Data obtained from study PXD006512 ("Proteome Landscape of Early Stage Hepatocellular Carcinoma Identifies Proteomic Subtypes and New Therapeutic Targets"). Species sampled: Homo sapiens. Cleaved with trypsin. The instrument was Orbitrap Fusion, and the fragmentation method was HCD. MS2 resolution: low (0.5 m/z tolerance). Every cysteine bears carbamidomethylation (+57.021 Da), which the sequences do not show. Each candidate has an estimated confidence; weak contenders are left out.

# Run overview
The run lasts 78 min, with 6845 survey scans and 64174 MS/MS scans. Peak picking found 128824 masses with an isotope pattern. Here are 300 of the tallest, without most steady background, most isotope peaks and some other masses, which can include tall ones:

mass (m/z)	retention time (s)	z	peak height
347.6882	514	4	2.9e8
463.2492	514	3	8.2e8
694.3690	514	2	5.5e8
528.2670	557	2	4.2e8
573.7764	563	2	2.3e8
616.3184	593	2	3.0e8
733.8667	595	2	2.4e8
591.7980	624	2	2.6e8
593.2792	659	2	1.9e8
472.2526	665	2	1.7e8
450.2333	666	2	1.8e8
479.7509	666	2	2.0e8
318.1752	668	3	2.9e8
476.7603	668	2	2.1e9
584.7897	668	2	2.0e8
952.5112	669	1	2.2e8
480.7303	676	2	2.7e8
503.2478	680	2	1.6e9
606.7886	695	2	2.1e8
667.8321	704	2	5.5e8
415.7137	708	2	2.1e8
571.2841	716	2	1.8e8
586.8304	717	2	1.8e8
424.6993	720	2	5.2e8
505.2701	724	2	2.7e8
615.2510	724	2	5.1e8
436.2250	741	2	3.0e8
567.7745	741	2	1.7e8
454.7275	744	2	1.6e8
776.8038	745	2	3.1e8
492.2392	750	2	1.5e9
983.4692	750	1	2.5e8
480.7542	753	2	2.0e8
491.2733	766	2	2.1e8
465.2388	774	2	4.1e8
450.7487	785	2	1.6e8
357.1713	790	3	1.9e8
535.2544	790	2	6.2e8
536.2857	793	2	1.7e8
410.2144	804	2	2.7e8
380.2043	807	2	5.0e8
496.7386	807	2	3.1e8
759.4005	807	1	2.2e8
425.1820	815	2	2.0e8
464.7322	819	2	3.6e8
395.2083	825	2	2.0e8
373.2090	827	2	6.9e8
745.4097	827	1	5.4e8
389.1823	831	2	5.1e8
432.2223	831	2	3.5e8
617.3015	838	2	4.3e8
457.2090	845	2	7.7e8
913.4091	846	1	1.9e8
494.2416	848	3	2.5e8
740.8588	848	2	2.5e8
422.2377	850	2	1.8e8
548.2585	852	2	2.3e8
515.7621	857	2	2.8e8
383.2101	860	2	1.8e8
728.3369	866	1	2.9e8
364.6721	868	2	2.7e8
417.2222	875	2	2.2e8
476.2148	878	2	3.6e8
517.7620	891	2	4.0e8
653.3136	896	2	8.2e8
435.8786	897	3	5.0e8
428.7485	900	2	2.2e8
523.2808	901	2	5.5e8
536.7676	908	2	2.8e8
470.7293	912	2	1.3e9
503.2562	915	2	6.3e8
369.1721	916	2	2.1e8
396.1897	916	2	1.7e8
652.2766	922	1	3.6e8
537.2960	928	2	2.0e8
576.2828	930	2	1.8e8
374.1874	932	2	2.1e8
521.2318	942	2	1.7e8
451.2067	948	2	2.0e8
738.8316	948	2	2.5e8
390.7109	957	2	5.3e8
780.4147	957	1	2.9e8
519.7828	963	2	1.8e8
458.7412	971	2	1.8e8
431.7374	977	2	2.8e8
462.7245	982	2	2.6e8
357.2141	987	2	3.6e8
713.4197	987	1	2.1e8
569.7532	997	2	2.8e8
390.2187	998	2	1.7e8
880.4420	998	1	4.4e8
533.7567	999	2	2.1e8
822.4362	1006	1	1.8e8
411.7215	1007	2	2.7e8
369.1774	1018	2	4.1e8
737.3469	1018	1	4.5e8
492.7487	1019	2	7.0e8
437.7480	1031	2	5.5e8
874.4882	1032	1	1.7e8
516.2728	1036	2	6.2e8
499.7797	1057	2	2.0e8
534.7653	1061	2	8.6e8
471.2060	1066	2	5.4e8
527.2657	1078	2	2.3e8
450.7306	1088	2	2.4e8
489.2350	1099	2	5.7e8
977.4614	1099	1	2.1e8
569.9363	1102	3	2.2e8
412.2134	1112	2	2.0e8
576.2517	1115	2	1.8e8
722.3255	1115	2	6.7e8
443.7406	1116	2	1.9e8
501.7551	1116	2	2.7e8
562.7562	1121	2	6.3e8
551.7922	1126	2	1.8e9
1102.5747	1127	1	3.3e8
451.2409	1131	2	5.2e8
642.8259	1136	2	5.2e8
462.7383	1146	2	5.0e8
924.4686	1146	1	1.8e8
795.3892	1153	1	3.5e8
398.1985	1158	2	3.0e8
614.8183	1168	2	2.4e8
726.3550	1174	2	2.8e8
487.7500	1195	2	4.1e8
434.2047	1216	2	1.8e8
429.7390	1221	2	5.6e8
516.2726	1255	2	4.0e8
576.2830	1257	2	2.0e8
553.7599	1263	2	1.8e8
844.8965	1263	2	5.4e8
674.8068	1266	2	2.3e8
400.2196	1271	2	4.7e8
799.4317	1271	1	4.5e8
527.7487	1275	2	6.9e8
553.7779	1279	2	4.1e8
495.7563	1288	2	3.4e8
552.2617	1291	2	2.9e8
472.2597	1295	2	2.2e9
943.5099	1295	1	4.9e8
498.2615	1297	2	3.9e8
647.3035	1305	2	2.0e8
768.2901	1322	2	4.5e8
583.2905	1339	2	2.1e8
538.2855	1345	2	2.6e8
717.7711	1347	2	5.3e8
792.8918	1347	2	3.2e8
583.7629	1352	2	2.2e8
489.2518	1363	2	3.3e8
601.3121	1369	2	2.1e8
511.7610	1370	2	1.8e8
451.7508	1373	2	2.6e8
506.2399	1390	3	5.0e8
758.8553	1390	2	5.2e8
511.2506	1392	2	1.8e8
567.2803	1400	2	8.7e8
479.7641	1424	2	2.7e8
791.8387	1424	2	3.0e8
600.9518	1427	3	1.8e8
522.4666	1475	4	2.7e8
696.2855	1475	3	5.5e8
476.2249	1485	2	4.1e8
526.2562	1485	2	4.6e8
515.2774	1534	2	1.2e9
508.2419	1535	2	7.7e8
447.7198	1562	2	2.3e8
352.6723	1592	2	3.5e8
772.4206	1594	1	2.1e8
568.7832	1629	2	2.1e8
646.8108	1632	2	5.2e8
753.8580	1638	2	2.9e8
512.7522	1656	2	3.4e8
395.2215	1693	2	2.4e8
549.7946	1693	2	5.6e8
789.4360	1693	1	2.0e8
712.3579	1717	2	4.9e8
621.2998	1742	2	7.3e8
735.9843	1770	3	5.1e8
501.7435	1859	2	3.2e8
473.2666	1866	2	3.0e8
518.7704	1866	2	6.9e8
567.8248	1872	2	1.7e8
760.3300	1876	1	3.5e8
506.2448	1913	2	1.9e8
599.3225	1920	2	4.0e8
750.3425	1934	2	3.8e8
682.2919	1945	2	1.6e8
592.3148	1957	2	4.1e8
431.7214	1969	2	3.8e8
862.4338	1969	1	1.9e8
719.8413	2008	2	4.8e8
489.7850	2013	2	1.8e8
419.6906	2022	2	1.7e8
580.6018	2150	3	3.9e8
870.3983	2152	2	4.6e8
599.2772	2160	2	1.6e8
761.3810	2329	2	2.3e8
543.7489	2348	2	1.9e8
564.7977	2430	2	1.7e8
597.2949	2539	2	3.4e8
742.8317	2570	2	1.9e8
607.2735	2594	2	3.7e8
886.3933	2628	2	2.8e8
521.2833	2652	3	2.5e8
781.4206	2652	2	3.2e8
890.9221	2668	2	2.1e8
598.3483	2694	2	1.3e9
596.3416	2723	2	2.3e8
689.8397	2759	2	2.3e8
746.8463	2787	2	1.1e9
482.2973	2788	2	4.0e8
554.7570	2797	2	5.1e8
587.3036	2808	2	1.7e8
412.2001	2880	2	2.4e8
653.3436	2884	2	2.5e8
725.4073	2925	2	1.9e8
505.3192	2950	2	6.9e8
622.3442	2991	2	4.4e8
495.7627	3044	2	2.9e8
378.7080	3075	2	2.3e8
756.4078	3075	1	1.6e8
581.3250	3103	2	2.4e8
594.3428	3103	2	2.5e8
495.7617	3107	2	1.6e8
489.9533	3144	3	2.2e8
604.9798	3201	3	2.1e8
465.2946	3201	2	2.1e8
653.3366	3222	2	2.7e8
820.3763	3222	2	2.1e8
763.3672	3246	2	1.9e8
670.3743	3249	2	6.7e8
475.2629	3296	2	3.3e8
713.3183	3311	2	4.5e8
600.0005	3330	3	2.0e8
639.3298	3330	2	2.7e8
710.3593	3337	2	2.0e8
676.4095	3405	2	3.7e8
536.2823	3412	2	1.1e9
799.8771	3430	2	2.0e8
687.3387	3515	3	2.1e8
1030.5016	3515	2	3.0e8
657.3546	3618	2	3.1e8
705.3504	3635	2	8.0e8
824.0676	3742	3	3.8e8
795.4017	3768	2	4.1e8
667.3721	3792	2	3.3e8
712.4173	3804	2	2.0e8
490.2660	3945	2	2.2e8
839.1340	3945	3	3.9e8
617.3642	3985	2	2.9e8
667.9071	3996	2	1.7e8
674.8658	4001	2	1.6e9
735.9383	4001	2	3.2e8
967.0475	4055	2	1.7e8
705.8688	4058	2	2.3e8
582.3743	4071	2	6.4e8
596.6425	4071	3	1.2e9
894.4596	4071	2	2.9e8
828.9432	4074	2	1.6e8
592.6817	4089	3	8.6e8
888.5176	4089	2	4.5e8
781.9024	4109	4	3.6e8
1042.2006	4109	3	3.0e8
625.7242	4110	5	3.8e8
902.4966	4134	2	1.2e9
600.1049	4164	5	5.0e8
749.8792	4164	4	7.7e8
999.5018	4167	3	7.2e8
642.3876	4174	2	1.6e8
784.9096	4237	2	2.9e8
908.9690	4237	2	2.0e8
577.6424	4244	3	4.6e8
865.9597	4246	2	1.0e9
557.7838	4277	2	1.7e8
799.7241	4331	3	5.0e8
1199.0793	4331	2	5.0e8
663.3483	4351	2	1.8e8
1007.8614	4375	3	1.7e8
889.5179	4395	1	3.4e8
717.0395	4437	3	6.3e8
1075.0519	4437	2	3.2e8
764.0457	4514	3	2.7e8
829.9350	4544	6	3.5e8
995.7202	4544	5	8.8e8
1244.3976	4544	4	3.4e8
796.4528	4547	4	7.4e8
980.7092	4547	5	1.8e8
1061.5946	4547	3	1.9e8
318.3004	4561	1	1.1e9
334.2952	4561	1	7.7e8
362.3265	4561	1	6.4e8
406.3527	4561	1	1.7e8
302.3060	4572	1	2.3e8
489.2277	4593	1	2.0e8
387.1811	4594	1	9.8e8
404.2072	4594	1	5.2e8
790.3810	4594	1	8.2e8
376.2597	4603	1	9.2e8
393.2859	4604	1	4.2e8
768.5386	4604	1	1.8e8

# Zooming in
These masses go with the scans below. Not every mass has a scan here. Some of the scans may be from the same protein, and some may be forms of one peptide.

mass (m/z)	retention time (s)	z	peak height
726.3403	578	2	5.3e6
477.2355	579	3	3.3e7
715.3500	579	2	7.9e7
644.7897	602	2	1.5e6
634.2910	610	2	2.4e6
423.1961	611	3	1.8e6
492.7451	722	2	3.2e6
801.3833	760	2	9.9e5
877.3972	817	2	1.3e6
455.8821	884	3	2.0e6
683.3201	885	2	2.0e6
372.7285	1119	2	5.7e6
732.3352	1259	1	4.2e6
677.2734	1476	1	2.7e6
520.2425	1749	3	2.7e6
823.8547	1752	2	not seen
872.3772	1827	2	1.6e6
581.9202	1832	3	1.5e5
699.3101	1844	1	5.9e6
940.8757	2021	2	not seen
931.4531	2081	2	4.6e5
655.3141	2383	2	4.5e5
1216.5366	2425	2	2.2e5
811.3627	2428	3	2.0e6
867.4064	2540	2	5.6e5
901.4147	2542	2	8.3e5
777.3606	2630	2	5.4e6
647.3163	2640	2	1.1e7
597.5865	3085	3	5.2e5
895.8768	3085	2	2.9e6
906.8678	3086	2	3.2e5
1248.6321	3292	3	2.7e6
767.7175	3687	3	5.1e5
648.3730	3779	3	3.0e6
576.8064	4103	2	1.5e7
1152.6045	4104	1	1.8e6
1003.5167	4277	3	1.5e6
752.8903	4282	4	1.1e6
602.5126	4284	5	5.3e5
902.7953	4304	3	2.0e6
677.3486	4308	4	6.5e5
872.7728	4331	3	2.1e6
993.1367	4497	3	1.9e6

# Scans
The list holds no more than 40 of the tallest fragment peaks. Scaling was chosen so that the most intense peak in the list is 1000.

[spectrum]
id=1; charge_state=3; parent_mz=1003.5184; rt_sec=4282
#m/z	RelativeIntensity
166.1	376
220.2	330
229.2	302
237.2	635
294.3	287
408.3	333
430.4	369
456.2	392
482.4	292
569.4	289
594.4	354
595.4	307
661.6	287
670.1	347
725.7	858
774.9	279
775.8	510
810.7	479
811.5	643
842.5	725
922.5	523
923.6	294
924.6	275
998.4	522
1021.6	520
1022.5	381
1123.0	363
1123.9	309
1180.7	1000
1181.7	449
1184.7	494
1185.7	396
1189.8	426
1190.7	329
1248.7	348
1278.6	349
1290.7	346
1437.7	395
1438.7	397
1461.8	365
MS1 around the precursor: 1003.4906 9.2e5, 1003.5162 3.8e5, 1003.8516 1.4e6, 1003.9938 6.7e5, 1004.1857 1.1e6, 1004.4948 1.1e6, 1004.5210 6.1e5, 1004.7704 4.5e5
Matched peaks: 430.4 y4, 1290.7 y11, 811.5 b7, 1021.6 b9, 1184.7 b10, 661.6 b11(2+), 725.7 b12(2+), 774.9 b13(2+), 810.7 b14(2+), 1022.5 b9 iso1, 1185.7 b10 iso1
Hits:
#1 AREDLLLPIYHQVAVQFADFHDTPGR - 0.90

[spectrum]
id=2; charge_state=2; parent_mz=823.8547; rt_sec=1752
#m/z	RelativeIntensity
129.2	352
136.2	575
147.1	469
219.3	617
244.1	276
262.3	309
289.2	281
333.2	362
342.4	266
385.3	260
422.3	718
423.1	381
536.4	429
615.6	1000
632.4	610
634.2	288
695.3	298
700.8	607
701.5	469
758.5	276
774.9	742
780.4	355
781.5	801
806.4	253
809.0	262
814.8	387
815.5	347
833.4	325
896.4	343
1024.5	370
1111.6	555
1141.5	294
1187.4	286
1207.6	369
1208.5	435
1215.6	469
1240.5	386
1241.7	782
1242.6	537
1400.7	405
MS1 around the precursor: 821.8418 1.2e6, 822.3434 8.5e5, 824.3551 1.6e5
Matched peaks: 147.1 y1, 262.3 y2, 333.2 y3, 896.4 y8, 1024.5 y10, 1111.6 y11, 1240.5 y12, 1400.7 y13, 700.8 y13(2+), 536.4 b4, 1215.6 b11, 129.2 y1-H2O, 244.1 y2-H2O, 695.3 y6-NH3, 219.3 a2, 1187.4 a11, 814.8 p-H2O(2+)
Hits:
#1 VFCESGASPEEVADK with a sodium ion in place of a proton (+21.982 Da) (unlocalised) - 0.90

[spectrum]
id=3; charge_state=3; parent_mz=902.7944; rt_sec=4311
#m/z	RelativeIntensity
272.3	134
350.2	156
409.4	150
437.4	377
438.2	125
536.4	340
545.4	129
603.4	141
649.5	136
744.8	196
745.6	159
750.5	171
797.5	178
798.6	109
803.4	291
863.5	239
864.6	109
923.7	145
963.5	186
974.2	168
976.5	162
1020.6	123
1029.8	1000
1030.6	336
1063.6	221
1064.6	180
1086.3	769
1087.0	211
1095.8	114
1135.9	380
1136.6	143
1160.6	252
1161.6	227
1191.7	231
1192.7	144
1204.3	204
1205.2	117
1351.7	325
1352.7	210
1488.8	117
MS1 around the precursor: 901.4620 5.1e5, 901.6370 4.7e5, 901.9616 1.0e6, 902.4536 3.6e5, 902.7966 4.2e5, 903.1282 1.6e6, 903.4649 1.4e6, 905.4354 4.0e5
Matched peaks: 272.3 y2, 603.4 y5, 750.5 y6, 863.5 y7, 976.5 y8, 1063.6 y9, 1191.7 y10, 1351.7 y11, 1488.8 y12, 744.8 y12(2+), 923.7 y15(2+), 1029.8 y17(2+), 1086.3 y18(2+), 1135.9 y19(2+), 1204.3 y20(2+), 803.4 y20(3+), 437.4 b4, 536.4 b5, 649.5 b6, 545.4 b10(2+), 1020.6 y17-H2O(2+), 409.4 a4, 438.2 b4 iso1, 864.6 y7 iso1, 1064.6 y9 iso1, 1192.7 y10 iso1, 1352.7 y11 iso1
Hits:
#1 SVIHVLPDEVEHCQSILFSMLPR - 0.99

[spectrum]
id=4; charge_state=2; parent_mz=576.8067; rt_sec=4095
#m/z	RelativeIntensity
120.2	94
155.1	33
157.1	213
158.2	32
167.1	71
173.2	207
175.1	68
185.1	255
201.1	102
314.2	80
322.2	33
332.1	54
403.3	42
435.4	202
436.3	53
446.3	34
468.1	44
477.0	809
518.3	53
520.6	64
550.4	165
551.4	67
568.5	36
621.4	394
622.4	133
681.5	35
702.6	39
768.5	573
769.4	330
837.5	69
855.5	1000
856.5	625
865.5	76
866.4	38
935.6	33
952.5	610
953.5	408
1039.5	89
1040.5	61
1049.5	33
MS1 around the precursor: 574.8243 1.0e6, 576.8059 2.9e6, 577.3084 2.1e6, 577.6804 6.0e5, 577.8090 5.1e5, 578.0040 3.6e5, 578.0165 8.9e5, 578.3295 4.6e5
Matched peaks: 175.1 y1, 322.2 y2, 435.4 y3, 550.4 y4, 621.4 y5, 768.5 y6, 855.5 y7, 952.5 y8, 477.0 y8(2+), 1039.5 y9, 201.1 b2, 157.1 y1-H2O, 837.5 y7-H2O, 935.6 y8-NH3, 173.2 a2, 120.2 Imm-F, 436.3 y3 iso1, 551.4 y4 iso1, 622.4 y5 iso1, 769.4 y6 iso1, 856.5 y7 iso1, 953.5 y8 iso1, 1040.5 y9 iso1
Hits:
#1 LSPSFADLFR - 0.99

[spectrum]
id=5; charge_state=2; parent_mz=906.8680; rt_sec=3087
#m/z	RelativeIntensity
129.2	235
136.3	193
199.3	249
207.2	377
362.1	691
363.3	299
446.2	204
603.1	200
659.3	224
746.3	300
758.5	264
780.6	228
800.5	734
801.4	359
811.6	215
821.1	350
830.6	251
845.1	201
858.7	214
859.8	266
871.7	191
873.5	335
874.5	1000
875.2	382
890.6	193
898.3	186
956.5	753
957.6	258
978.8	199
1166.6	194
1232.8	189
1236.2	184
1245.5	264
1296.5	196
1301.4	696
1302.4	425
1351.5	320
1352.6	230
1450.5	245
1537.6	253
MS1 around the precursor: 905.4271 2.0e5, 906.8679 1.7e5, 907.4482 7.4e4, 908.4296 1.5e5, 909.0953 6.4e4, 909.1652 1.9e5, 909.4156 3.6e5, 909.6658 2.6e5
Matched peaks: 1245.5 y10, 746.3 y12(2+), 871.7 y14(2+), 1351.5 b11, 1450.5 b12, 1537.6 b13, 129.2 y1-H2O, 207.2 a2, 136.3 Imm-Y, 1352.6 b11 iso1
Hits:
#1 AYSDMCELTEEVSEK plus a sodium ion in place of a proton (+21.982 Da), site not determined - 0.90

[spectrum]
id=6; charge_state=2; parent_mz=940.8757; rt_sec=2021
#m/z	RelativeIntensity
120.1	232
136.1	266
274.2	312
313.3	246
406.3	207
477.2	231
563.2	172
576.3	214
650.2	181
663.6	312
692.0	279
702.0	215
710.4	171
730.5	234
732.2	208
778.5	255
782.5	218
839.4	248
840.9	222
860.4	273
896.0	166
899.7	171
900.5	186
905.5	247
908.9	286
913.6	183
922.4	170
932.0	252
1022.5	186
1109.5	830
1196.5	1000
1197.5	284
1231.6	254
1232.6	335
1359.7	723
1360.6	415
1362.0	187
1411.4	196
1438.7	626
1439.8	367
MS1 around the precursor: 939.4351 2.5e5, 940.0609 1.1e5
Matched peaks: 406.3 y4, 477.2 y5, 576.3 y6, 663.6 y7, 778.5 y8, 1022.5 y10, 1109.5 y11, 1196.5 y12, 1359.7 y13, 274.2 b3-H2O, 932.0 p-H2O(2+), 120.1 Imm-F, 136.1 Imm-Y, 1197.5 y12 iso1, 1360.6 y13 iso1
Hits:
#1 GSFDDYSSDEDSVAGSSR - 0.99

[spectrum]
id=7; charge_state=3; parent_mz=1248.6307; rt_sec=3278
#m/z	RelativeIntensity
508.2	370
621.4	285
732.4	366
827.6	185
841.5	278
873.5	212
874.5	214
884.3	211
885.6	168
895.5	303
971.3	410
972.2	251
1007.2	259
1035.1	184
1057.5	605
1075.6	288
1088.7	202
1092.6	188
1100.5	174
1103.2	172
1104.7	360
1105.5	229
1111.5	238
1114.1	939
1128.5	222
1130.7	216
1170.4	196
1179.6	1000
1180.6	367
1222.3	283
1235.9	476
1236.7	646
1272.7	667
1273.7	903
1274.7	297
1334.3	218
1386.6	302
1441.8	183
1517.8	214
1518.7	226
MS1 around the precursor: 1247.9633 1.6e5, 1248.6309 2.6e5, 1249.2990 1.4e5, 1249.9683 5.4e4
Matched peaks: no assignments
Hits: unidentified

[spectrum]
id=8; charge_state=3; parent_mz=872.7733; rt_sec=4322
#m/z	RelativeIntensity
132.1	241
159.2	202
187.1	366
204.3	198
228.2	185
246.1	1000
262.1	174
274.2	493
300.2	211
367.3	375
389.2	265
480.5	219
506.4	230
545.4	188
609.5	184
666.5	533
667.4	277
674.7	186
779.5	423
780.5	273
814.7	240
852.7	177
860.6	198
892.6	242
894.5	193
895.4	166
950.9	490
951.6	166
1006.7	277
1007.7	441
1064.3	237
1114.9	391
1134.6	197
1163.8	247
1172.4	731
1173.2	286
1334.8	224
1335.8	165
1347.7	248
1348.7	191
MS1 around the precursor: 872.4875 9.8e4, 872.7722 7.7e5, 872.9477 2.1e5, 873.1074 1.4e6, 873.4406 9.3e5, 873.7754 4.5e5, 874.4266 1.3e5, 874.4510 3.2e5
Matched peaks: 204.3 y2, 367.3 y3, 480.5 y4, 609.5 y5, 666.5 y6, 779.5 y7, 892.6 y8, 1006.7 y9, 1134.6 y10, 1334.8 y12, 814.7 y15(2+), 950.9 y18(2+), 1064.3 y20(2+), 1114.9 y21(2+), 1172.4 y22(2+), 274.2 b2, 389.2 b3, 246.1 a2, 159.2 Imm-W, 667.4 y6 iso1, 780.5 y7 iso1, 1335.8 y12 iso1
Hits:
#1 SWDTNLSGQHGVTVQNLLGELYGK - 0.99

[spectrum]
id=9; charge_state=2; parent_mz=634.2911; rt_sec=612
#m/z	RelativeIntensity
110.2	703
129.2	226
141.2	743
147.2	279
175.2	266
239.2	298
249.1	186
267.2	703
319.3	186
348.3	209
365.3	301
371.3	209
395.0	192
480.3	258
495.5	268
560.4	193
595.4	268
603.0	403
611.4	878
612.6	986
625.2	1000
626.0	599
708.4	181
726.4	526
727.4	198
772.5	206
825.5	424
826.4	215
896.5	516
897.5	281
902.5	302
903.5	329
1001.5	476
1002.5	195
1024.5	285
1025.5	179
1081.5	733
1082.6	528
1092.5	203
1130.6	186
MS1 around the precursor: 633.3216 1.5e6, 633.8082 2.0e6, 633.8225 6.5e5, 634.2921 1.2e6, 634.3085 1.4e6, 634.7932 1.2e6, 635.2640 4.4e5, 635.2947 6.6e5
Matched peaks: 147.2 y1, 365.3 y3, 480.3 y4, 595.4 y5, 708.4 y6, 902.5 y8, 1001.5 y9, 1130.6 y10, 267.2 b2, 560.4 b5, 395.0 b7(2+), 903.5 b8, 129.2 y1-H2O, 249.1 b2-H2O, 239.2 a2, 348.3 b3-H2O or y3-NH3, 625.2 p-H2O(2+), 1002.5 y9 iso1
Hits:
#1 HEVGHIDN[Deamidated]SMK - 0.99

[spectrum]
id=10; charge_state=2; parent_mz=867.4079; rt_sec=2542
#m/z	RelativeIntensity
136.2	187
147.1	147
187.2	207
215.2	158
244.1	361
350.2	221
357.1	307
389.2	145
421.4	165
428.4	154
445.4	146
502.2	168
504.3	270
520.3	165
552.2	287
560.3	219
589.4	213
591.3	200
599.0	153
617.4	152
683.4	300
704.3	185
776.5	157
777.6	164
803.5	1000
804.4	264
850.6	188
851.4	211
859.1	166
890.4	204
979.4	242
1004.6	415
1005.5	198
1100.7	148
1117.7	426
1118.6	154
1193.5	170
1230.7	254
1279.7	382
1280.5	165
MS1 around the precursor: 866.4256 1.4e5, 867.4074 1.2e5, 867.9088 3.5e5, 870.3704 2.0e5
Matched peaks: 147.1 y1, 445.4 y4, 560.3 y5, 776.5 y7, 890.4 y8, 1004.6 y9, 1117.7 y10, 1230.7 y11, 244.1 b3, 504.3 b5, 617.4 b6, 428.4 y4-NH3, 357.1 b4-H2O, 589.4 a6, 1005.5 y9 iso1, 1118.6 y10 iso1
Hits:
#1 GGEMEILNNTDN[Deamidated]QGIK - 0.95

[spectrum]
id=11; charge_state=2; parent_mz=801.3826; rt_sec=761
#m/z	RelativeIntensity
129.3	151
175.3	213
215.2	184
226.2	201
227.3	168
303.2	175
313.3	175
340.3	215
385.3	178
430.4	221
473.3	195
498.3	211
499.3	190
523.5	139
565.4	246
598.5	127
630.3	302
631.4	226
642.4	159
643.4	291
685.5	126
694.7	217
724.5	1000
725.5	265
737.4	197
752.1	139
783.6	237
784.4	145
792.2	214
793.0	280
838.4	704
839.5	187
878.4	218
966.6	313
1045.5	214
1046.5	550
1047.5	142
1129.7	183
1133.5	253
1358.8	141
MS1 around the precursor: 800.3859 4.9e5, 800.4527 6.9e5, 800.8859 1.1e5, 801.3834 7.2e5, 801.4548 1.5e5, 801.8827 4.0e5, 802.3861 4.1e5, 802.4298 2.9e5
Matched peaks: 175.3 y1, 724.5 y6, 838.4 y7, 966.6 y8, 1129.7 y9, 565.4 y9(2+), 630.3 y10(2+), 694.7 y11(2+), 752.1 y12(2+), 215.2 b2, 473.3 b4, 878.4 b7, 685.5 y11-H2O(2+), 725.5 y6 iso1, 839.5 y7 iso1
Hits:
#1 VDEEYKNPHTVDR - 0.99

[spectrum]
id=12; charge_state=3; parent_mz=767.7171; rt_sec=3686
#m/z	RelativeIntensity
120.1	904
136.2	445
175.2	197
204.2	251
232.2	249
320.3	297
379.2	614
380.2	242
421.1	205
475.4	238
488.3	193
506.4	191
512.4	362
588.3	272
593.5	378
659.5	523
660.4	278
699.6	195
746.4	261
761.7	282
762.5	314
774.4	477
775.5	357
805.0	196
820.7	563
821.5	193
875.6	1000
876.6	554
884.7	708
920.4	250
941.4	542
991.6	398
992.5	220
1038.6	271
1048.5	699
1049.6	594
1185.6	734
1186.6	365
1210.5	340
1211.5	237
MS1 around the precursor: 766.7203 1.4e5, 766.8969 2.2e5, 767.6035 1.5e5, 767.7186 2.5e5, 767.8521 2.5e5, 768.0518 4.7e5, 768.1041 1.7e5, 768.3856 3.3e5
Matched peaks: 175.2 y1, 475.4 y5, 588.3 y6, 659.5 y7, 920.4 y9, 991.6 y10, 1048.5 y11, 1185.6 y12, 593.5 y12(2+), 820.7 y16(2+), 884.7 y17(2+), 941.4 y18(2+), 320.3 b3, 421.1 b4, 506.4 a5, 120.1 Imm-F, 660.4 y7 iso1, 992.5 y10 iso1, 1049.6 y11 iso1, 1186.6 y12 iso1
Hits:
#1 FGDTLQVQNIHGAFNALGGADR - 0.99

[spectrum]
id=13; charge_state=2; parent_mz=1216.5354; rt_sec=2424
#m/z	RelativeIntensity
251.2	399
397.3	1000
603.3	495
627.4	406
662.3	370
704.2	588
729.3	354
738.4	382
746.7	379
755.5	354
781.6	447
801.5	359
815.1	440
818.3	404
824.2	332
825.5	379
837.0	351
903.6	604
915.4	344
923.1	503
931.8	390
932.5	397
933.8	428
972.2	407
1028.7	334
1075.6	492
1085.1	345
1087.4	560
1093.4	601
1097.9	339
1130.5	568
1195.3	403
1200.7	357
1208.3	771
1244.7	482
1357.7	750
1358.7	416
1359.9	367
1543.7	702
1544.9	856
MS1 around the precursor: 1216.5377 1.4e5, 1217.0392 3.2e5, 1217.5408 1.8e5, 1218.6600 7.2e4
Matched peaks: 397.3 y3, 627.4 y5, 755.5 y6, 1357.7 y11, 1543.7 y12, 915.4 y15(2+), 603.3 b5, 704.2 b6, 1075.6 b9, 903.6 b15(2+), 1358.7 y11 iso1
Hits:
#1 TEQDETGKWNEDEDQMVHLK - 0.90

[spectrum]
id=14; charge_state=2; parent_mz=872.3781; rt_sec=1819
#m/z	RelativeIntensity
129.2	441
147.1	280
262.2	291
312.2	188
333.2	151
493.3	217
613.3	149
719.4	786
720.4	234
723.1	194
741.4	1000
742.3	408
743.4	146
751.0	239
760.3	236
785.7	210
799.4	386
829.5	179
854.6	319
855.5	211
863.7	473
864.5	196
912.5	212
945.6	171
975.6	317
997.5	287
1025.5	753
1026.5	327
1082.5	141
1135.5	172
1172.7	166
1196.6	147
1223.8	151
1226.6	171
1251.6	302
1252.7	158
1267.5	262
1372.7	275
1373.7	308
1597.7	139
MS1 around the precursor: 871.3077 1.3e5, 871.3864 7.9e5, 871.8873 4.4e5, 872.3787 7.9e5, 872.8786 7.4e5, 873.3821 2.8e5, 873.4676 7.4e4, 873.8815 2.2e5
Matched peaks: 262.2 y2, 333.2 y3, 493.3 y4, 719.4 y6, 945.6 y8, 1082.5 y9, 1196.6 y10, 1267.5 y11, 785.7 y14(2+), 799.4 b8, 912.5 b9, 1025.5 b10, 1251.6 b12, 1597.7 b15, 129.2 y1-H2O, 997.5 a10, 147.1 y1 or a2, 863.7 p-H2O(2+), 720.4 y6 iso1, 1026.5 b10 iso1, 1252.7 b12 iso1
Hits:
#1 SSTSNANDIIPECADK and a sodium ion in place of a proton (+21.982 Da), position not fixed by the fragments - 0.90

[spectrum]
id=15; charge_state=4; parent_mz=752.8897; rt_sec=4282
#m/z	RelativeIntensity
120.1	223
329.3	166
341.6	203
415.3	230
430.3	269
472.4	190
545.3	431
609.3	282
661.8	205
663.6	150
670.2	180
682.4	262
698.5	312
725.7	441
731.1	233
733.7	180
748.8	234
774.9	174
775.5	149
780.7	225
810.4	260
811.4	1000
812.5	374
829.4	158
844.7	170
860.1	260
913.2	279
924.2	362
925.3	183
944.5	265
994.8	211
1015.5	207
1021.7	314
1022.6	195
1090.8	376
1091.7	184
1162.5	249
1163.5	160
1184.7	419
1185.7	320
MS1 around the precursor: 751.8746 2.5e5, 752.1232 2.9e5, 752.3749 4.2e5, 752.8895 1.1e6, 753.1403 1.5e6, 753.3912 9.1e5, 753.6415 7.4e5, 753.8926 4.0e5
The same neutral mass as scan 1, at another charge and at about the same time. Recurring here: scan 1's b9, b10, b11(2+), b12(2+), b13(2+), b14(2+) and y4.
Matched peaks: 329.3 y3, 430.3 y4, 545.3 y5, 682.4 y6, 341.6 y6(2+), 829.4 y7, 415.3 y7(2+), 944.5 y8, 1015.5 y9, 1162.5 y10, 731.1 y13(2+), 780.7 y14(2+), 844.7 y15(2+), 913.2 y16(2+), 609.3 y16(3+), 994.8 y17(2+), 663.6 y17(3+), 733.7 y19(3+), 698.5 b6, 1021.7 b9, 1184.7 b10, 661.8 b11(2+), 725.7 b12(2+), 774.9 b13(2+), 810.4 b14(2+), 860.1 b15(2+), 924.2 b16(2+), 1090.8 b19(2+), 811.4 b7 or y7-H2O, 748.8 p-H2O(4+), 120.1 Imm-F, 1022.6 b9 iso1, 1163.5 y10 iso1, 1185.7 b10 iso1
Hits:
#1 AREDLLLPIYHQVAVQFADFHDTPGR - 0.99

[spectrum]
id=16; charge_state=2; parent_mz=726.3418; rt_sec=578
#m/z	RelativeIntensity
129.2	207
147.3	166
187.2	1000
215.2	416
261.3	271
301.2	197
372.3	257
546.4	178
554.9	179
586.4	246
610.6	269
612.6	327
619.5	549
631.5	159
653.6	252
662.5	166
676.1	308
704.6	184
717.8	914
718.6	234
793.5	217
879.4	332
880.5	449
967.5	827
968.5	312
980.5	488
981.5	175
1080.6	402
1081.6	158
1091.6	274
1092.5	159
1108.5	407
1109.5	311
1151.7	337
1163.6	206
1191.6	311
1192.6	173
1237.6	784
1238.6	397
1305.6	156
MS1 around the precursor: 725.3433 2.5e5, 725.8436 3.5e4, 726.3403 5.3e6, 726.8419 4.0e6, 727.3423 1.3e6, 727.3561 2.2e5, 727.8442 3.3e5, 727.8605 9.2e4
Matched peaks: 147.3 y1, 261.3 y2, 586.4 y5, 879.4 y8, 980.5 y9, 1108.5 y10, 554.9 y10(2+), 1237.6 y11, 619.5 y11(2+), 676.1 y12(2+), 215.2 b2, 1191.6 b11, 1305.6 b12, 653.6 b12(2+), 129.2 y1-H2O, 1091.6 y10-NH3, 610.6 y11-H2O(2+), 187.2 a2, 1163.6 a11, 717.8 p-H2O(2+), 981.5 y9 iso1, 1092.5 y10-NH3 iso1, 1109.5 y10 iso1, 1192.6 b11 iso1, 1238.6 y11 iso1
Hits:
#1 TLEQTGHVSSENK with a sodium ion in place of a proton (+21.982 Da); the site is not settled - 0.90

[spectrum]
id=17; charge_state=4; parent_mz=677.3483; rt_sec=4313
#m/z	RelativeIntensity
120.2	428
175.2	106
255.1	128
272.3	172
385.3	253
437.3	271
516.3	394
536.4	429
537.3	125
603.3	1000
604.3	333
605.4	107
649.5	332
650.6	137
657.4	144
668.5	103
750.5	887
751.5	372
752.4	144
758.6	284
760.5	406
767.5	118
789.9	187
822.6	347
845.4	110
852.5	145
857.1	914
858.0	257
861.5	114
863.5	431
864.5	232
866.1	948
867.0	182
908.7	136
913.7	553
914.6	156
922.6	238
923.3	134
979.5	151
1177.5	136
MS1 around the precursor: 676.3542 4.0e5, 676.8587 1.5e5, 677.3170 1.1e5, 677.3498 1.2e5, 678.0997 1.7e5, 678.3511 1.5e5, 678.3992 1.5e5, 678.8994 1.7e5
The same neutral mass as scan 3, in a different charge state and at about the same time. The peaks in common include scan 3's b4, b5, b6, y2, y5, y6, y7 and y15(2+).
Matched peaks: 175.2 y1, 272.3 y2, 385.3 y3, 516.3 y4, 603.3 y5, 750.5 y6, 863.5 y7, 923.3 y15(2+), 437.3 b4, 536.4 b5, 649.5 b6, 861.5 b8, 758.6 b13(2+), 822.6 b14(2+), 866.1 b15(2+), 922.6 b16(2+), 979.5 b17(2+), 255.1 y2-NH3, 857.1 b15-H2O(2+), 913.7 b16-H2O(2+), 120.2 Imm-F, 537.3 b5 iso1, 604.3 y5 iso1, 650.6 b6 iso1, 751.5 y6 iso1, 864.5 y7 iso1
Hits:
#1 SVIHVLPDEVEHCQSILFSMLPR - 0.99

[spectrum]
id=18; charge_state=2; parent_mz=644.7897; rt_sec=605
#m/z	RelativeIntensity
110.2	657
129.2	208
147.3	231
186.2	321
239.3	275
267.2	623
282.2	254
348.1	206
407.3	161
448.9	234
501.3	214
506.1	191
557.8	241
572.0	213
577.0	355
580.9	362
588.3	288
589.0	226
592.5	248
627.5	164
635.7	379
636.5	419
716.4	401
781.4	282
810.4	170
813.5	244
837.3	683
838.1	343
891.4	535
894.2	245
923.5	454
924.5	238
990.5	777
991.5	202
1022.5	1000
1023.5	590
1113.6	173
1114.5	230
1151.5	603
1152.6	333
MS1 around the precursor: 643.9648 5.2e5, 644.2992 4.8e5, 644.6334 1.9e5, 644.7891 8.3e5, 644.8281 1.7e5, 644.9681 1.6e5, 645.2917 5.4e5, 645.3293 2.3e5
Relative to scan 9, the neutral mass is about 21.00 Da heavier. Shared peaks include that scan's b2 and y1. Moved by the same mass: scan 9's y8 to 923.5, y9 to 1022.5, y10 to 1151.5.
Matched peaks: 147.3 y1, 923.5 y8, 1022.5 y9, 1151.5 y10, 267.2 b2, 810.4 b7, 572.0 b10(2+), 129.2 y1-H2O, 239.3 a2, 1114.5 a10, 348.1 b3-H2O or y3-NH3, 635.7 p-H2O(2+), 1023.5 y9 iso1, 1152.6 y10 iso1
Hits:
#1 HEVGHIDNSMK, carrying a sodium ion in place of a proton (+21.982 Da) at an undetermined site - 0.90

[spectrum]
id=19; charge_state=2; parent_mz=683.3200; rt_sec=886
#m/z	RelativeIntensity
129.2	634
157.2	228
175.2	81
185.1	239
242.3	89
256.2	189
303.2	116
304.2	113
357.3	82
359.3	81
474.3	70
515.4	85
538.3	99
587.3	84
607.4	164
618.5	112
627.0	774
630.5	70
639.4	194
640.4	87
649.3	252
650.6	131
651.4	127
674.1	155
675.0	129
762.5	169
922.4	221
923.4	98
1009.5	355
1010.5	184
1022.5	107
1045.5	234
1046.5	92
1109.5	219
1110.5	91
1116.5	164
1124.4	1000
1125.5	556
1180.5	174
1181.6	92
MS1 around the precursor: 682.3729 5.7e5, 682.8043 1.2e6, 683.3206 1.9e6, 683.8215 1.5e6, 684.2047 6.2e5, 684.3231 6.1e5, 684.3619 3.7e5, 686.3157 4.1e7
Matched peaks: 175.2 y1, 304.2 y2, 649.3 y5, 762.5 y6, 922.4 y7, 1009.5 y8, 1124.4 y9, 627.0 y10(2+), 242.3 b2, 357.3 b3, 359.3 b6(2+), 157.2 y1-H2O, 1045.5 b9-NH3, 587.3 b5-NH3 or b10-H2O(2+), 923.4 y7 iso1, 1010.5 y8 iso1, 1046.5 b9-NH3 iso1, 1125.5 y9 iso1
Hits:
#1 LKN[Deamidated]SCISEEER - 0.99

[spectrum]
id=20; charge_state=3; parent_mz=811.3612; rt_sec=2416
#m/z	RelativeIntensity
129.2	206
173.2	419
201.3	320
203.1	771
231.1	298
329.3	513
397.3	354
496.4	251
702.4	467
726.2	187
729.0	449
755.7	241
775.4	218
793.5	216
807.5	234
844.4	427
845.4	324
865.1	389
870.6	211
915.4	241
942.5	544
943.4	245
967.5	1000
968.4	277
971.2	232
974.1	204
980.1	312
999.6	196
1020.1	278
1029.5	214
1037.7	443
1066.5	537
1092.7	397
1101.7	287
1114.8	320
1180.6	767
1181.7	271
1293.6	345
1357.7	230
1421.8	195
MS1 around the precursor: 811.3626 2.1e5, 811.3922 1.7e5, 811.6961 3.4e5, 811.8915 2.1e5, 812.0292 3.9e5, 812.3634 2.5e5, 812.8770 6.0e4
The same neutral mass as scan 13, at another charge and at about the same time. Shared peaks include scan 13's y3, y6, y11 and y15(2+).
Matched peaks: 397.3 y3, 496.4 y4, 755.7 y6, 870.6 y7, 999.6 y8, 1114.8 y9, 1357.7 y11, 865.1 y14(2+), 915.4 y15(2+), 980.1 y16(2+), 1037.7 y17(2+), 1101.7 y18(2+), 231.1 b2, 129.2 y1-H2O, 971.2 y16-H2O(2+), 203.1 a2
Hits:
#1 TEQDETGKWNEDEDQMVHLK - 0.99

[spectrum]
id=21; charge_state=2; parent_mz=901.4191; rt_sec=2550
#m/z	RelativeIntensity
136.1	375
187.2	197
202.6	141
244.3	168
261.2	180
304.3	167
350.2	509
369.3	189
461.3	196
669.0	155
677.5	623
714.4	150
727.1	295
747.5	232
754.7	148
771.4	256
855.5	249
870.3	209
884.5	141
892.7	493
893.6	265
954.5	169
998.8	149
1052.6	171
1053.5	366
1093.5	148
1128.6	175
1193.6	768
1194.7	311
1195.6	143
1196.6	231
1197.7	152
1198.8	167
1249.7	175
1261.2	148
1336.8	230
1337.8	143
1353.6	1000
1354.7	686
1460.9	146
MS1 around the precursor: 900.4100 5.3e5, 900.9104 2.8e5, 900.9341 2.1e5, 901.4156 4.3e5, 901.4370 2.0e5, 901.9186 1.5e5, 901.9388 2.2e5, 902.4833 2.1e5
Matched peaks: 261.2 y2, 771.4 y6, 870.3 y7, 1353.6 y11, 677.5 y11(2+), 727.1 y12(2+), 187.2 b2, 350.2 b3, 1128.6 y9 or b10, 892.7 p-H2O(2+), 136.1 Imm-Y, 1354.7 y11 iso1
Hits:
#1 EGYVPQEEVPVYENK, carrying a sodium ion in place of a proton (+21.982 Da) at an undetermined site - 0.90

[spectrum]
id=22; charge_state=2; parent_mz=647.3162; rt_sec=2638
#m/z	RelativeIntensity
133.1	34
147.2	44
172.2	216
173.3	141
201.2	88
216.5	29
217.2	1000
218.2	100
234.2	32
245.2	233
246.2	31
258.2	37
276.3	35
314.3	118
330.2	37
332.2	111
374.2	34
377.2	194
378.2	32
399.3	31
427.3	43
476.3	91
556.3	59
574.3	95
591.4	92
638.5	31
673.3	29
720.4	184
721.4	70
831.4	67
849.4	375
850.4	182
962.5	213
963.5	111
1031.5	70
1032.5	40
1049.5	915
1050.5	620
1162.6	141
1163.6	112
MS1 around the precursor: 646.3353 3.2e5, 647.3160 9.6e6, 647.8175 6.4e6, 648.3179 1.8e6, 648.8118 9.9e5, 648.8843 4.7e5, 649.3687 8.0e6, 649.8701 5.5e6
Matched peaks: 147.2 y1, 276.3 y2, 377.2 y3, 476.3 y4, 591.4 y5, 720.4 y6, 849.4 y7, 962.5 y8, 1049.5 y9, 1162.6 y10, 245.2 b2, 332.2 b3, 574.3 b5, 258.2 y2-H2O, 831.4 y7-H2O, 1031.5 y9-H2O, 314.3 b3-H2O, 427.3 b4-H2O, 556.3 b5-H2O, 217.2 a2, 638.5 p-H2O(2+), 378.2 y3 iso1, 721.4 y6 iso1, 850.4 y7 iso1, 963.5 y8 iso1, 1050.5 y9 iso1, 1163.6 y10 iso1
Hits:
#1 MLSLEEDVTEK - 0.99

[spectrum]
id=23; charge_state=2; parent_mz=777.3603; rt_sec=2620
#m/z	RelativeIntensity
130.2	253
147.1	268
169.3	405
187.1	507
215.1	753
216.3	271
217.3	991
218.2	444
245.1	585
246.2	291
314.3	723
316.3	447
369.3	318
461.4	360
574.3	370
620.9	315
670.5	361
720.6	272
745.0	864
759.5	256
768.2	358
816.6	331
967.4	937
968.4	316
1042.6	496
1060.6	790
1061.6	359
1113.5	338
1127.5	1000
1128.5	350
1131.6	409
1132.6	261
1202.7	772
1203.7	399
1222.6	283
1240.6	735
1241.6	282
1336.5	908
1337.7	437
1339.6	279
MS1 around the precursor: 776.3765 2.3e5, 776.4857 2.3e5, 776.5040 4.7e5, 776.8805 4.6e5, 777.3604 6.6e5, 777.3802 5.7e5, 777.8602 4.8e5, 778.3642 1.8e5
Matched peaks: 147.1 y1, 967.4 y9, 1127.5 y10, 1240.6 y11, 620.9 y11(2+), 1339.6 y12, 670.5 y12(2+), 215.1 b2, 314.3 b3, 1336.5 b12, 130.2 y1-NH3, 1222.6 y11-H2O, 187.1 a2, 768.2 p-H2O(2+), 968.4 y9 iso1, 1128.5 y10 iso1, 1241.6 y11 iso1, 1337.7 b12 iso1
Hits:
#1 DVVICPDASLEDAK + a sodium ion in place of a proton (+21.982 Da) (site open) - 0.40

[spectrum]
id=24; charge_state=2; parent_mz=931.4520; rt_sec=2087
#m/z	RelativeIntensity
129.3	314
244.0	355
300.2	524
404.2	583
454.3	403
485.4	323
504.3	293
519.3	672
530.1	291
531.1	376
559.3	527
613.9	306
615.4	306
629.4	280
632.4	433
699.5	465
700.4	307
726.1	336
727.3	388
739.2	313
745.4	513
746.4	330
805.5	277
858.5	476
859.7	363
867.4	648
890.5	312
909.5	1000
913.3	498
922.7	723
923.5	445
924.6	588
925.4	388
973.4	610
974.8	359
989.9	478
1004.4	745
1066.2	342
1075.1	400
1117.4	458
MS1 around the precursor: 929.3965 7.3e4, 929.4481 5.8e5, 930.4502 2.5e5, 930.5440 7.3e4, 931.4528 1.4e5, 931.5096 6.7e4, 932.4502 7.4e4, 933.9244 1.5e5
Compared with scan 10, the neutral mass is about 128.09 Da heavier. The peaks in common include that scan's y8, y9 and y10. Shifted by that mass: scan 10's b5 to 632.4 (b6 here), b6 to 745.4 (b7 here).
Matched peaks: 559.3 y5, 890.5 y8, 1004.4 y9, 1117.4 y10, 867.4 y16(2+), 632.4 b6, 745.4 b7, 727.3 b7-H2O, 858.5 b8 or b16(2+), 922.7 p-H2O(2+)
Hits:
#1 KGGEMEILNN[Deamidated]TDNQGIK - 0.55
#2 KGGEMEILN[Deamidated]NTDNQGIK - 0.25

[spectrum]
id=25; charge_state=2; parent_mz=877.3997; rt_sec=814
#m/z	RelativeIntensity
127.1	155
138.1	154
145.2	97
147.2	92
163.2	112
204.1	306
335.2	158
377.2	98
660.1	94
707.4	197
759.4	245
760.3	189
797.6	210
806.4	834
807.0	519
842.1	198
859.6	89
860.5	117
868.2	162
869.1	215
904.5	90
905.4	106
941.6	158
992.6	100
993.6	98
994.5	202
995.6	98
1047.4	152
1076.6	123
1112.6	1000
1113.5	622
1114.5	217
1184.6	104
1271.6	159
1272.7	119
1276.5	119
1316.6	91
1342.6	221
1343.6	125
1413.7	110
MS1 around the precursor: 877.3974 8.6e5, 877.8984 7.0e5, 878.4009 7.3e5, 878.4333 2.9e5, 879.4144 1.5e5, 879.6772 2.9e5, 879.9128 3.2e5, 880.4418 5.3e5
Matched peaks: 147.2 y1, 377.2 y3, 707.4 y7, 941.6 y9, 1184.6 y11, 1271.6 y12, 1342.6 y13, 1413.7 y14, 806.4 y16(2+), 842.1 y17(2+), 1047.4 b11, 1276.5 b14, 797.6 y16-H2O(2+), 868.2 p-H2O(2+), 1272.7 y12 iso1, 1343.6 y13 iso1
Hits:
#1 AAPTAASDQPDSAATTEK, carrying a sodium ion in place of a proton (+21.982 Da) at an undetermined site - 0.90

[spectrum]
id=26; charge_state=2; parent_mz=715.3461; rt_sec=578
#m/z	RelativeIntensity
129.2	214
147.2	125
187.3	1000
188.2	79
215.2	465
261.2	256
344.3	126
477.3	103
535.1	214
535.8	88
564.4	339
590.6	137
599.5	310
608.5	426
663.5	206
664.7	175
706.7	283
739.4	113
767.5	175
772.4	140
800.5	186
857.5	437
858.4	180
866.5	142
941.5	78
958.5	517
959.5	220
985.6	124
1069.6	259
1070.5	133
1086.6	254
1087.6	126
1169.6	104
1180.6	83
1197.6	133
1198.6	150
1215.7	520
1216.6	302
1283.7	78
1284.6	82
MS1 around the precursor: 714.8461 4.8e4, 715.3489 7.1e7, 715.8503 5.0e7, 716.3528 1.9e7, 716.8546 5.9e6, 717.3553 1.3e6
Relative to scan 16, this peptide measures about 21.99 Da lighter. The peaks in common include scan 16's b2, y1 and y2. Moved by the same mass: scan 16's b11 to 1169.6, b12 to 1283.7, y5 to 564.4, y8 to 857.5, y9 to 958.5.
Matched peaks: 147.2 y1, 261.2 y2, 477.3 y4, 564.4 y5, 663.5 y6, 800.5 y7, 857.5 y8, 958.5 y9, 1086.6 y10, 1215.7 y11, 608.5 y11(2+), 215.2 b2, 344.3 b3, 767.5 b7, 866.5 b8, 1169.6 b11, 1283.7 b12, 129.2 y1-H2O, 941.5 y9-NH3, 1069.6 y10-NH3, 1197.6 y11-H2O, 1198.6 y11-NH3, 599.5 y11-H2O(2+), 187.3 a2, 739.4 a7, 706.7 p-H2O(2+), 858.4 y8 iso1, 959.5 y9 iso1, 1070.5 y10-NH3 iso1, 1087.6 y10 iso1, 1216.6 y11 iso1
Hits:
#1 TLEQTGHVSSENK - 0.90

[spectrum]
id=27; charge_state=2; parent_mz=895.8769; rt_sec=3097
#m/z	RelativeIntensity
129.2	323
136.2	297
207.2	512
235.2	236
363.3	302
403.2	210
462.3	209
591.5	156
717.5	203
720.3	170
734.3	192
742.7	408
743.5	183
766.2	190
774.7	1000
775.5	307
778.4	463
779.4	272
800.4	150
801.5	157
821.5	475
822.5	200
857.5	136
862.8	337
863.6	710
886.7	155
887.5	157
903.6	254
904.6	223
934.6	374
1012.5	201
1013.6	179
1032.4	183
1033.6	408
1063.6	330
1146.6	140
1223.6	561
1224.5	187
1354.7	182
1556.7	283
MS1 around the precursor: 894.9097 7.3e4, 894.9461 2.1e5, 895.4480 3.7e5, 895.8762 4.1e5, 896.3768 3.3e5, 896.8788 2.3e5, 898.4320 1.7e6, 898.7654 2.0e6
Matched peaks: 363.3 y3, 462.3 y4, 591.5 y5, 720.3 y6, 821.5 y7, 934.6 y8, 1063.6 y9, 1223.6 y10, 1354.7 y11, 1556.7 y13, 235.2 b2, 857.5 b7, 129.2 y1-H2O, 207.2 a2, 886.7 p-H2O(2+), 136.2 Imm-Y, 822.5 y7 iso1, 1224.5 y10 iso1
Hits:
#1 AYSDMCELTEEVSEK - 0.99

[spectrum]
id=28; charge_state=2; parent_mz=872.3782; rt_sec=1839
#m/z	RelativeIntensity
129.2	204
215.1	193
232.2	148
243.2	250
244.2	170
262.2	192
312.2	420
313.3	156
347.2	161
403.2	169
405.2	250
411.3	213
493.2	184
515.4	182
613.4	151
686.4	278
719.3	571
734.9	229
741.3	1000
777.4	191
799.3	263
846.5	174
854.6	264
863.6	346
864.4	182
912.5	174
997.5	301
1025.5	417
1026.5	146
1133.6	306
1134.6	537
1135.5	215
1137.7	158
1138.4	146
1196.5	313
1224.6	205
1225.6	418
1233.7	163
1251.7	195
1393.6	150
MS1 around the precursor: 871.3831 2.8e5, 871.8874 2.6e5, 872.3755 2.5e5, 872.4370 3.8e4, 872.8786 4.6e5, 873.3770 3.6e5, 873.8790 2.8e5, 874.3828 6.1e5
Matched peaks: 262.2 y2, 493.2 y4, 719.3 y6, 1196.5 y10, 734.9 y13(2+), 799.3 b8, 912.5 b9, 1025.5 b10, 129.2 y1-H2O, 1393.6 b13-H2O, 863.6 p-H2O(2+), 1026.5 b10 iso1
Hits:
#1 SSTSNANDIIPECADK with a sodium ion in place of a proton (+21.982 Da); the site is not settled - 0.40

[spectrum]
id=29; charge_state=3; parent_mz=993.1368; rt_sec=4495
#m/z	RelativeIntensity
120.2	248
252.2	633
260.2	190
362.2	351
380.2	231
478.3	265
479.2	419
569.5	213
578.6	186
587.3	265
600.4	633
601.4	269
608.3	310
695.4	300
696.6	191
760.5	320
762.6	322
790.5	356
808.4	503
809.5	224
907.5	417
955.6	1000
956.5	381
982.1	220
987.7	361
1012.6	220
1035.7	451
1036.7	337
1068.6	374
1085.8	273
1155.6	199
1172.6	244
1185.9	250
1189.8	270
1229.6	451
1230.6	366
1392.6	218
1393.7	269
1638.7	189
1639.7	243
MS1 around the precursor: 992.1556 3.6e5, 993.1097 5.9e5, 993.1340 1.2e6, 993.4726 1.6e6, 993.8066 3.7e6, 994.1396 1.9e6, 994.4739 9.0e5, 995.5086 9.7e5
Matched peaks: 260.2 y2, 600.4 y5, 760.5 y6, 907.5 y7, 1035.7 y8, 1172.6 y9, 587.3 y9(2+), 1229.6 y10, 1392.6 y11, 762.6 y12(2+), 1638.7 y13, 1085.8 y18(2+), 1185.9 y20(2+), 252.2 b2, 380.2 b3, 479.2 b4, 608.3 b5, 695.4 b6, 808.4 b7, 478.3 b8(2+), 1068.6 b9, 1189.8 b20(2+), 362.2 b3-H2O, 569.5 b10-H2O(2+), 578.6 b10(2+) or y14-H2O(3+), 790.5 b7-H2O or y20(3+), 955.6 y16(2+) or b8, 1155.6 b10 or y9-NH3, 120.2 Imm-F, 601.4 y5 iso1, 809.5 b7 iso1, 1036.7 y8 iso1, 1230.6 y10 iso1
Hits:
#1 HNQVESIFLSAIDMYGHQFCPENLK - 0.99

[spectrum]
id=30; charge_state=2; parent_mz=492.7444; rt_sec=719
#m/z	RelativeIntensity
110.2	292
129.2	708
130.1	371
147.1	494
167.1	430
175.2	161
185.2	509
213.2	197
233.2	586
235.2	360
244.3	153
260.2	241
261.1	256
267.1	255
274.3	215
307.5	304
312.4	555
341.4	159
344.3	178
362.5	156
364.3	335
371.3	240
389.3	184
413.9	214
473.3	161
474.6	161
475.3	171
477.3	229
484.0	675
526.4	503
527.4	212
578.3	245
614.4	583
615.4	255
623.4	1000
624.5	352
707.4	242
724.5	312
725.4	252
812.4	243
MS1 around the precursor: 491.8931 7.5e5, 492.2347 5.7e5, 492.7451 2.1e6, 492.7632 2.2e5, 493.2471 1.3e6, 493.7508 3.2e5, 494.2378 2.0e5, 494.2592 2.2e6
Matched peaks: 147.1 y1, 260.2 y2, 389.3 y3, 526.4 y4, 623.4 y5, 312.4 y5(2+), 724.5 y6, 261.1 b2, 129.2 y1-H2O, 371.3 y3-H2O, 578.3 b5-H2O, 233.2 a2, 707.4 y6-NH3 or b6-H2O, 484.0 p-H2O(2+), 110.2 Imm-H, 527.4 y4 iso1, 624.5 y5 iso1
Hits:
#1 EMTPHEIK - 0.99

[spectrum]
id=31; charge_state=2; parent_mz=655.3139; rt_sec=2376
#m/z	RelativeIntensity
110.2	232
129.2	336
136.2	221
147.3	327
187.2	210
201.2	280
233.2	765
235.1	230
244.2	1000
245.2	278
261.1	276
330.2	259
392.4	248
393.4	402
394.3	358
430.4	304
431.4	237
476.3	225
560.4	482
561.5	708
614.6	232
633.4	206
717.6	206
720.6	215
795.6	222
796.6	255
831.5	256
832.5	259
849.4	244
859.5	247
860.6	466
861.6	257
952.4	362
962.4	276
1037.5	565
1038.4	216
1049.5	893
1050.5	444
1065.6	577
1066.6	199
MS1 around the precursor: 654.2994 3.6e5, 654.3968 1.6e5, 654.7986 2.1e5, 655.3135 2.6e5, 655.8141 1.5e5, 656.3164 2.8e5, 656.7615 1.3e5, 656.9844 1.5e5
Against scan 22, the neutral mass is about 16.00 Da heavier. The peaks in common include scan 22's y1, y4, y6, y7, y8 and y9. Shifted by that mass: that scan's b2 to 261.1.
Matched peaks: 147.3 y1, 476.3 y4, 720.6 y6, 849.4 y7, 962.4 y8, 1049.5 y9, 261.1 b2, 129.2 y1-H2O, 330.2 b3-H2O, 233.2 a2, 1050.5 y9 iso1
Hits:
#1 M[Oxidation]LSLEEDVTEK - 0.99

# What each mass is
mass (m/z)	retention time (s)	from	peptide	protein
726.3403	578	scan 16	TLEQTGHVSSENK and a sodium ion in place of a proton (+21.982 Da), position not fixed by the fragments	IQGAP2
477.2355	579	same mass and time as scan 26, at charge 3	TLEQTGHVSSENK	IQGAP2
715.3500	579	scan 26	TLEQTGHVSSENK	IQGAP2
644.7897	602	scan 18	HEVGHIDNSMK with a sodium ion in place of a proton (+21.982 Da); the site is not settled	ERGIC1
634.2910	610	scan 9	HEVGHIDN[Deamidated]SMK	ERGIC1
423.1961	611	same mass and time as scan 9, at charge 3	HEVGHIDN[Deamidated]SMK	ERGIC1
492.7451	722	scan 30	EMTPHEIK	PHKA2
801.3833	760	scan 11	VDEEYKNPHTVDR	PHKA2
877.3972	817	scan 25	AAPTAASDQPDSAATTEK + a sodium ion in place of a proton (+21.982 Da) (site open)	PYM1
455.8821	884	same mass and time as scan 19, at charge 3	LKN[Deamidated]SCISEEER	IQGAP2
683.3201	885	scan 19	LKN[Deamidated]SCISEEER	IQGAP2
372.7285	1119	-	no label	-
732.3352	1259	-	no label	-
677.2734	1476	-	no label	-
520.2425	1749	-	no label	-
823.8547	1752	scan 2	VFCESGASPEEVADK and a sodium ion in place of a proton (+21.982 Da), position not fixed by the fragments	THNSL1
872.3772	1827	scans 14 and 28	SSTSNANDIIPECADK, carrying a sodium ion in place of a proton (+21.982 Da) at an undetermined site	IQGAP2
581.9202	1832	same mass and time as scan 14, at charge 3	SSTSNANDIIPECADK and a sodium ion in place of a proton (+21.982 Da), position not fixed by the fragments	IQGAP2
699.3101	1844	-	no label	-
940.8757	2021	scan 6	GSFDDYSSDEDSVAGSSR	ACACB
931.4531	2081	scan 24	KGGEMEILNN[Deamidated]TDNQGIK (uncertain)	IQGAP2, if the peptide is right
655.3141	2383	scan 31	M[Oxidation]LSLEEDVTEK	SLC22A1
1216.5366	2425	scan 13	TEQDETGKWNEDEDQMVHLK	DPYD
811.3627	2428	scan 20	TEQDETGKWNEDEDQMVHLK	DPYD
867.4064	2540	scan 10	GGEMEILNNTDN[Deamidated]QGIK	IQGAP2
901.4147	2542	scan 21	EGYVPQEEVPVYENK and a sodium ion in place of a proton (+21.982 Da), position not fixed by the fragments	PYM1
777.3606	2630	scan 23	DVVICPDASLEDAK with a sodium ion in place of a proton (+21.982 Da) (unlocalised) (only a guess)	PARK7, if the peptide is right
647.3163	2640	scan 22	MLSLEEDVTEK	SLC22A1
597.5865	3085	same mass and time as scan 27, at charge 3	AYSDMCELTEEVSEK	RMDN3
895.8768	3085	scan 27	AYSDMCELTEEVSEK	RMDN3
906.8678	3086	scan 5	AYSDMCELTEEVSEK with a sodium ion in place of a proton (+21.982 Da); the site is not settled	RMDN3
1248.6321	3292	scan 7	no label	-
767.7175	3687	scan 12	FGDTLQVQNIHGAFNALGGADR	ERGIC1
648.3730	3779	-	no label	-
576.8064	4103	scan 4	LSPSFADLFR	SLC22A1
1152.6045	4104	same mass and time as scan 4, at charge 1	LSPSFADLFR	SLC22A1
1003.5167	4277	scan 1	AREDLLLPIYHQVAVQFADFHDTPGR	ACACB
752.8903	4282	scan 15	AREDLLLPIYHQVAVQFADFHDTPGR	ACACB
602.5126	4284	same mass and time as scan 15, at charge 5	AREDLLLPIYHQVAVQFADFHDTPGR	ACACB
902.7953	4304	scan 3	SVIHVLPDEVEHCQSILFSMLPR	PHKA2
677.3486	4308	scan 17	SVIHVLPDEVEHCQSILFSMLPR	PHKA2
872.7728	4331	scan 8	SWDTNLSGQHGVTVQNLLGELYGK	PHKA2
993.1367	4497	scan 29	HNQVESIFLSAIDMYGHQFCPENLK	ACACB

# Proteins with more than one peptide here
- Scans 1, 6, 15 and 29: 3 peptides of Acetyl-CoA carboxylase 2 (ACACB, O00763). These scans cover residues 168-185, 1240-1264 and 2281-2306 of its 2458 residues.
- Scans 3, 8, 11, 17 and 30: 4 peptides of Phosphorylase b kinase regulatory subunit alpha, liver isoform (PHKA2, P46019). These scans cover residues 226-248, 380-392, 790-813 and 1112-1119 of its 1235 residues.
- Scans 4, 22 and 31: 2 peptides of Solute carrier family 22 member 1 (SLC22A1, O15245). These scans cover residues 319-339 of its 554 residues.
- Scans 9, 12 and 18: 2 peptides of Endoplasmic reticulum-Golgi intermediate compartment protein 1 (ERGIC1, Q969X5). These scans cover residues 96-106 and 155-176 of its 290 residues.
- Scans 10, 14, 16, 19 and 26: 4 peptides of Ras GTPase-activating-like protein IQGAP2 (IQGAP2, Q13576). These scans cover residues 272-282, 563-578, 857-872 and 1380-1392 of its 1575 residues. Scans 24 and 28 may belong here too.
- Scans 21 and 25: 2 peptides of Partner of Y14 and mago (PYM1, Q9BRP8). These scans cover residues 34-48 and 133-150 of its 204 residues.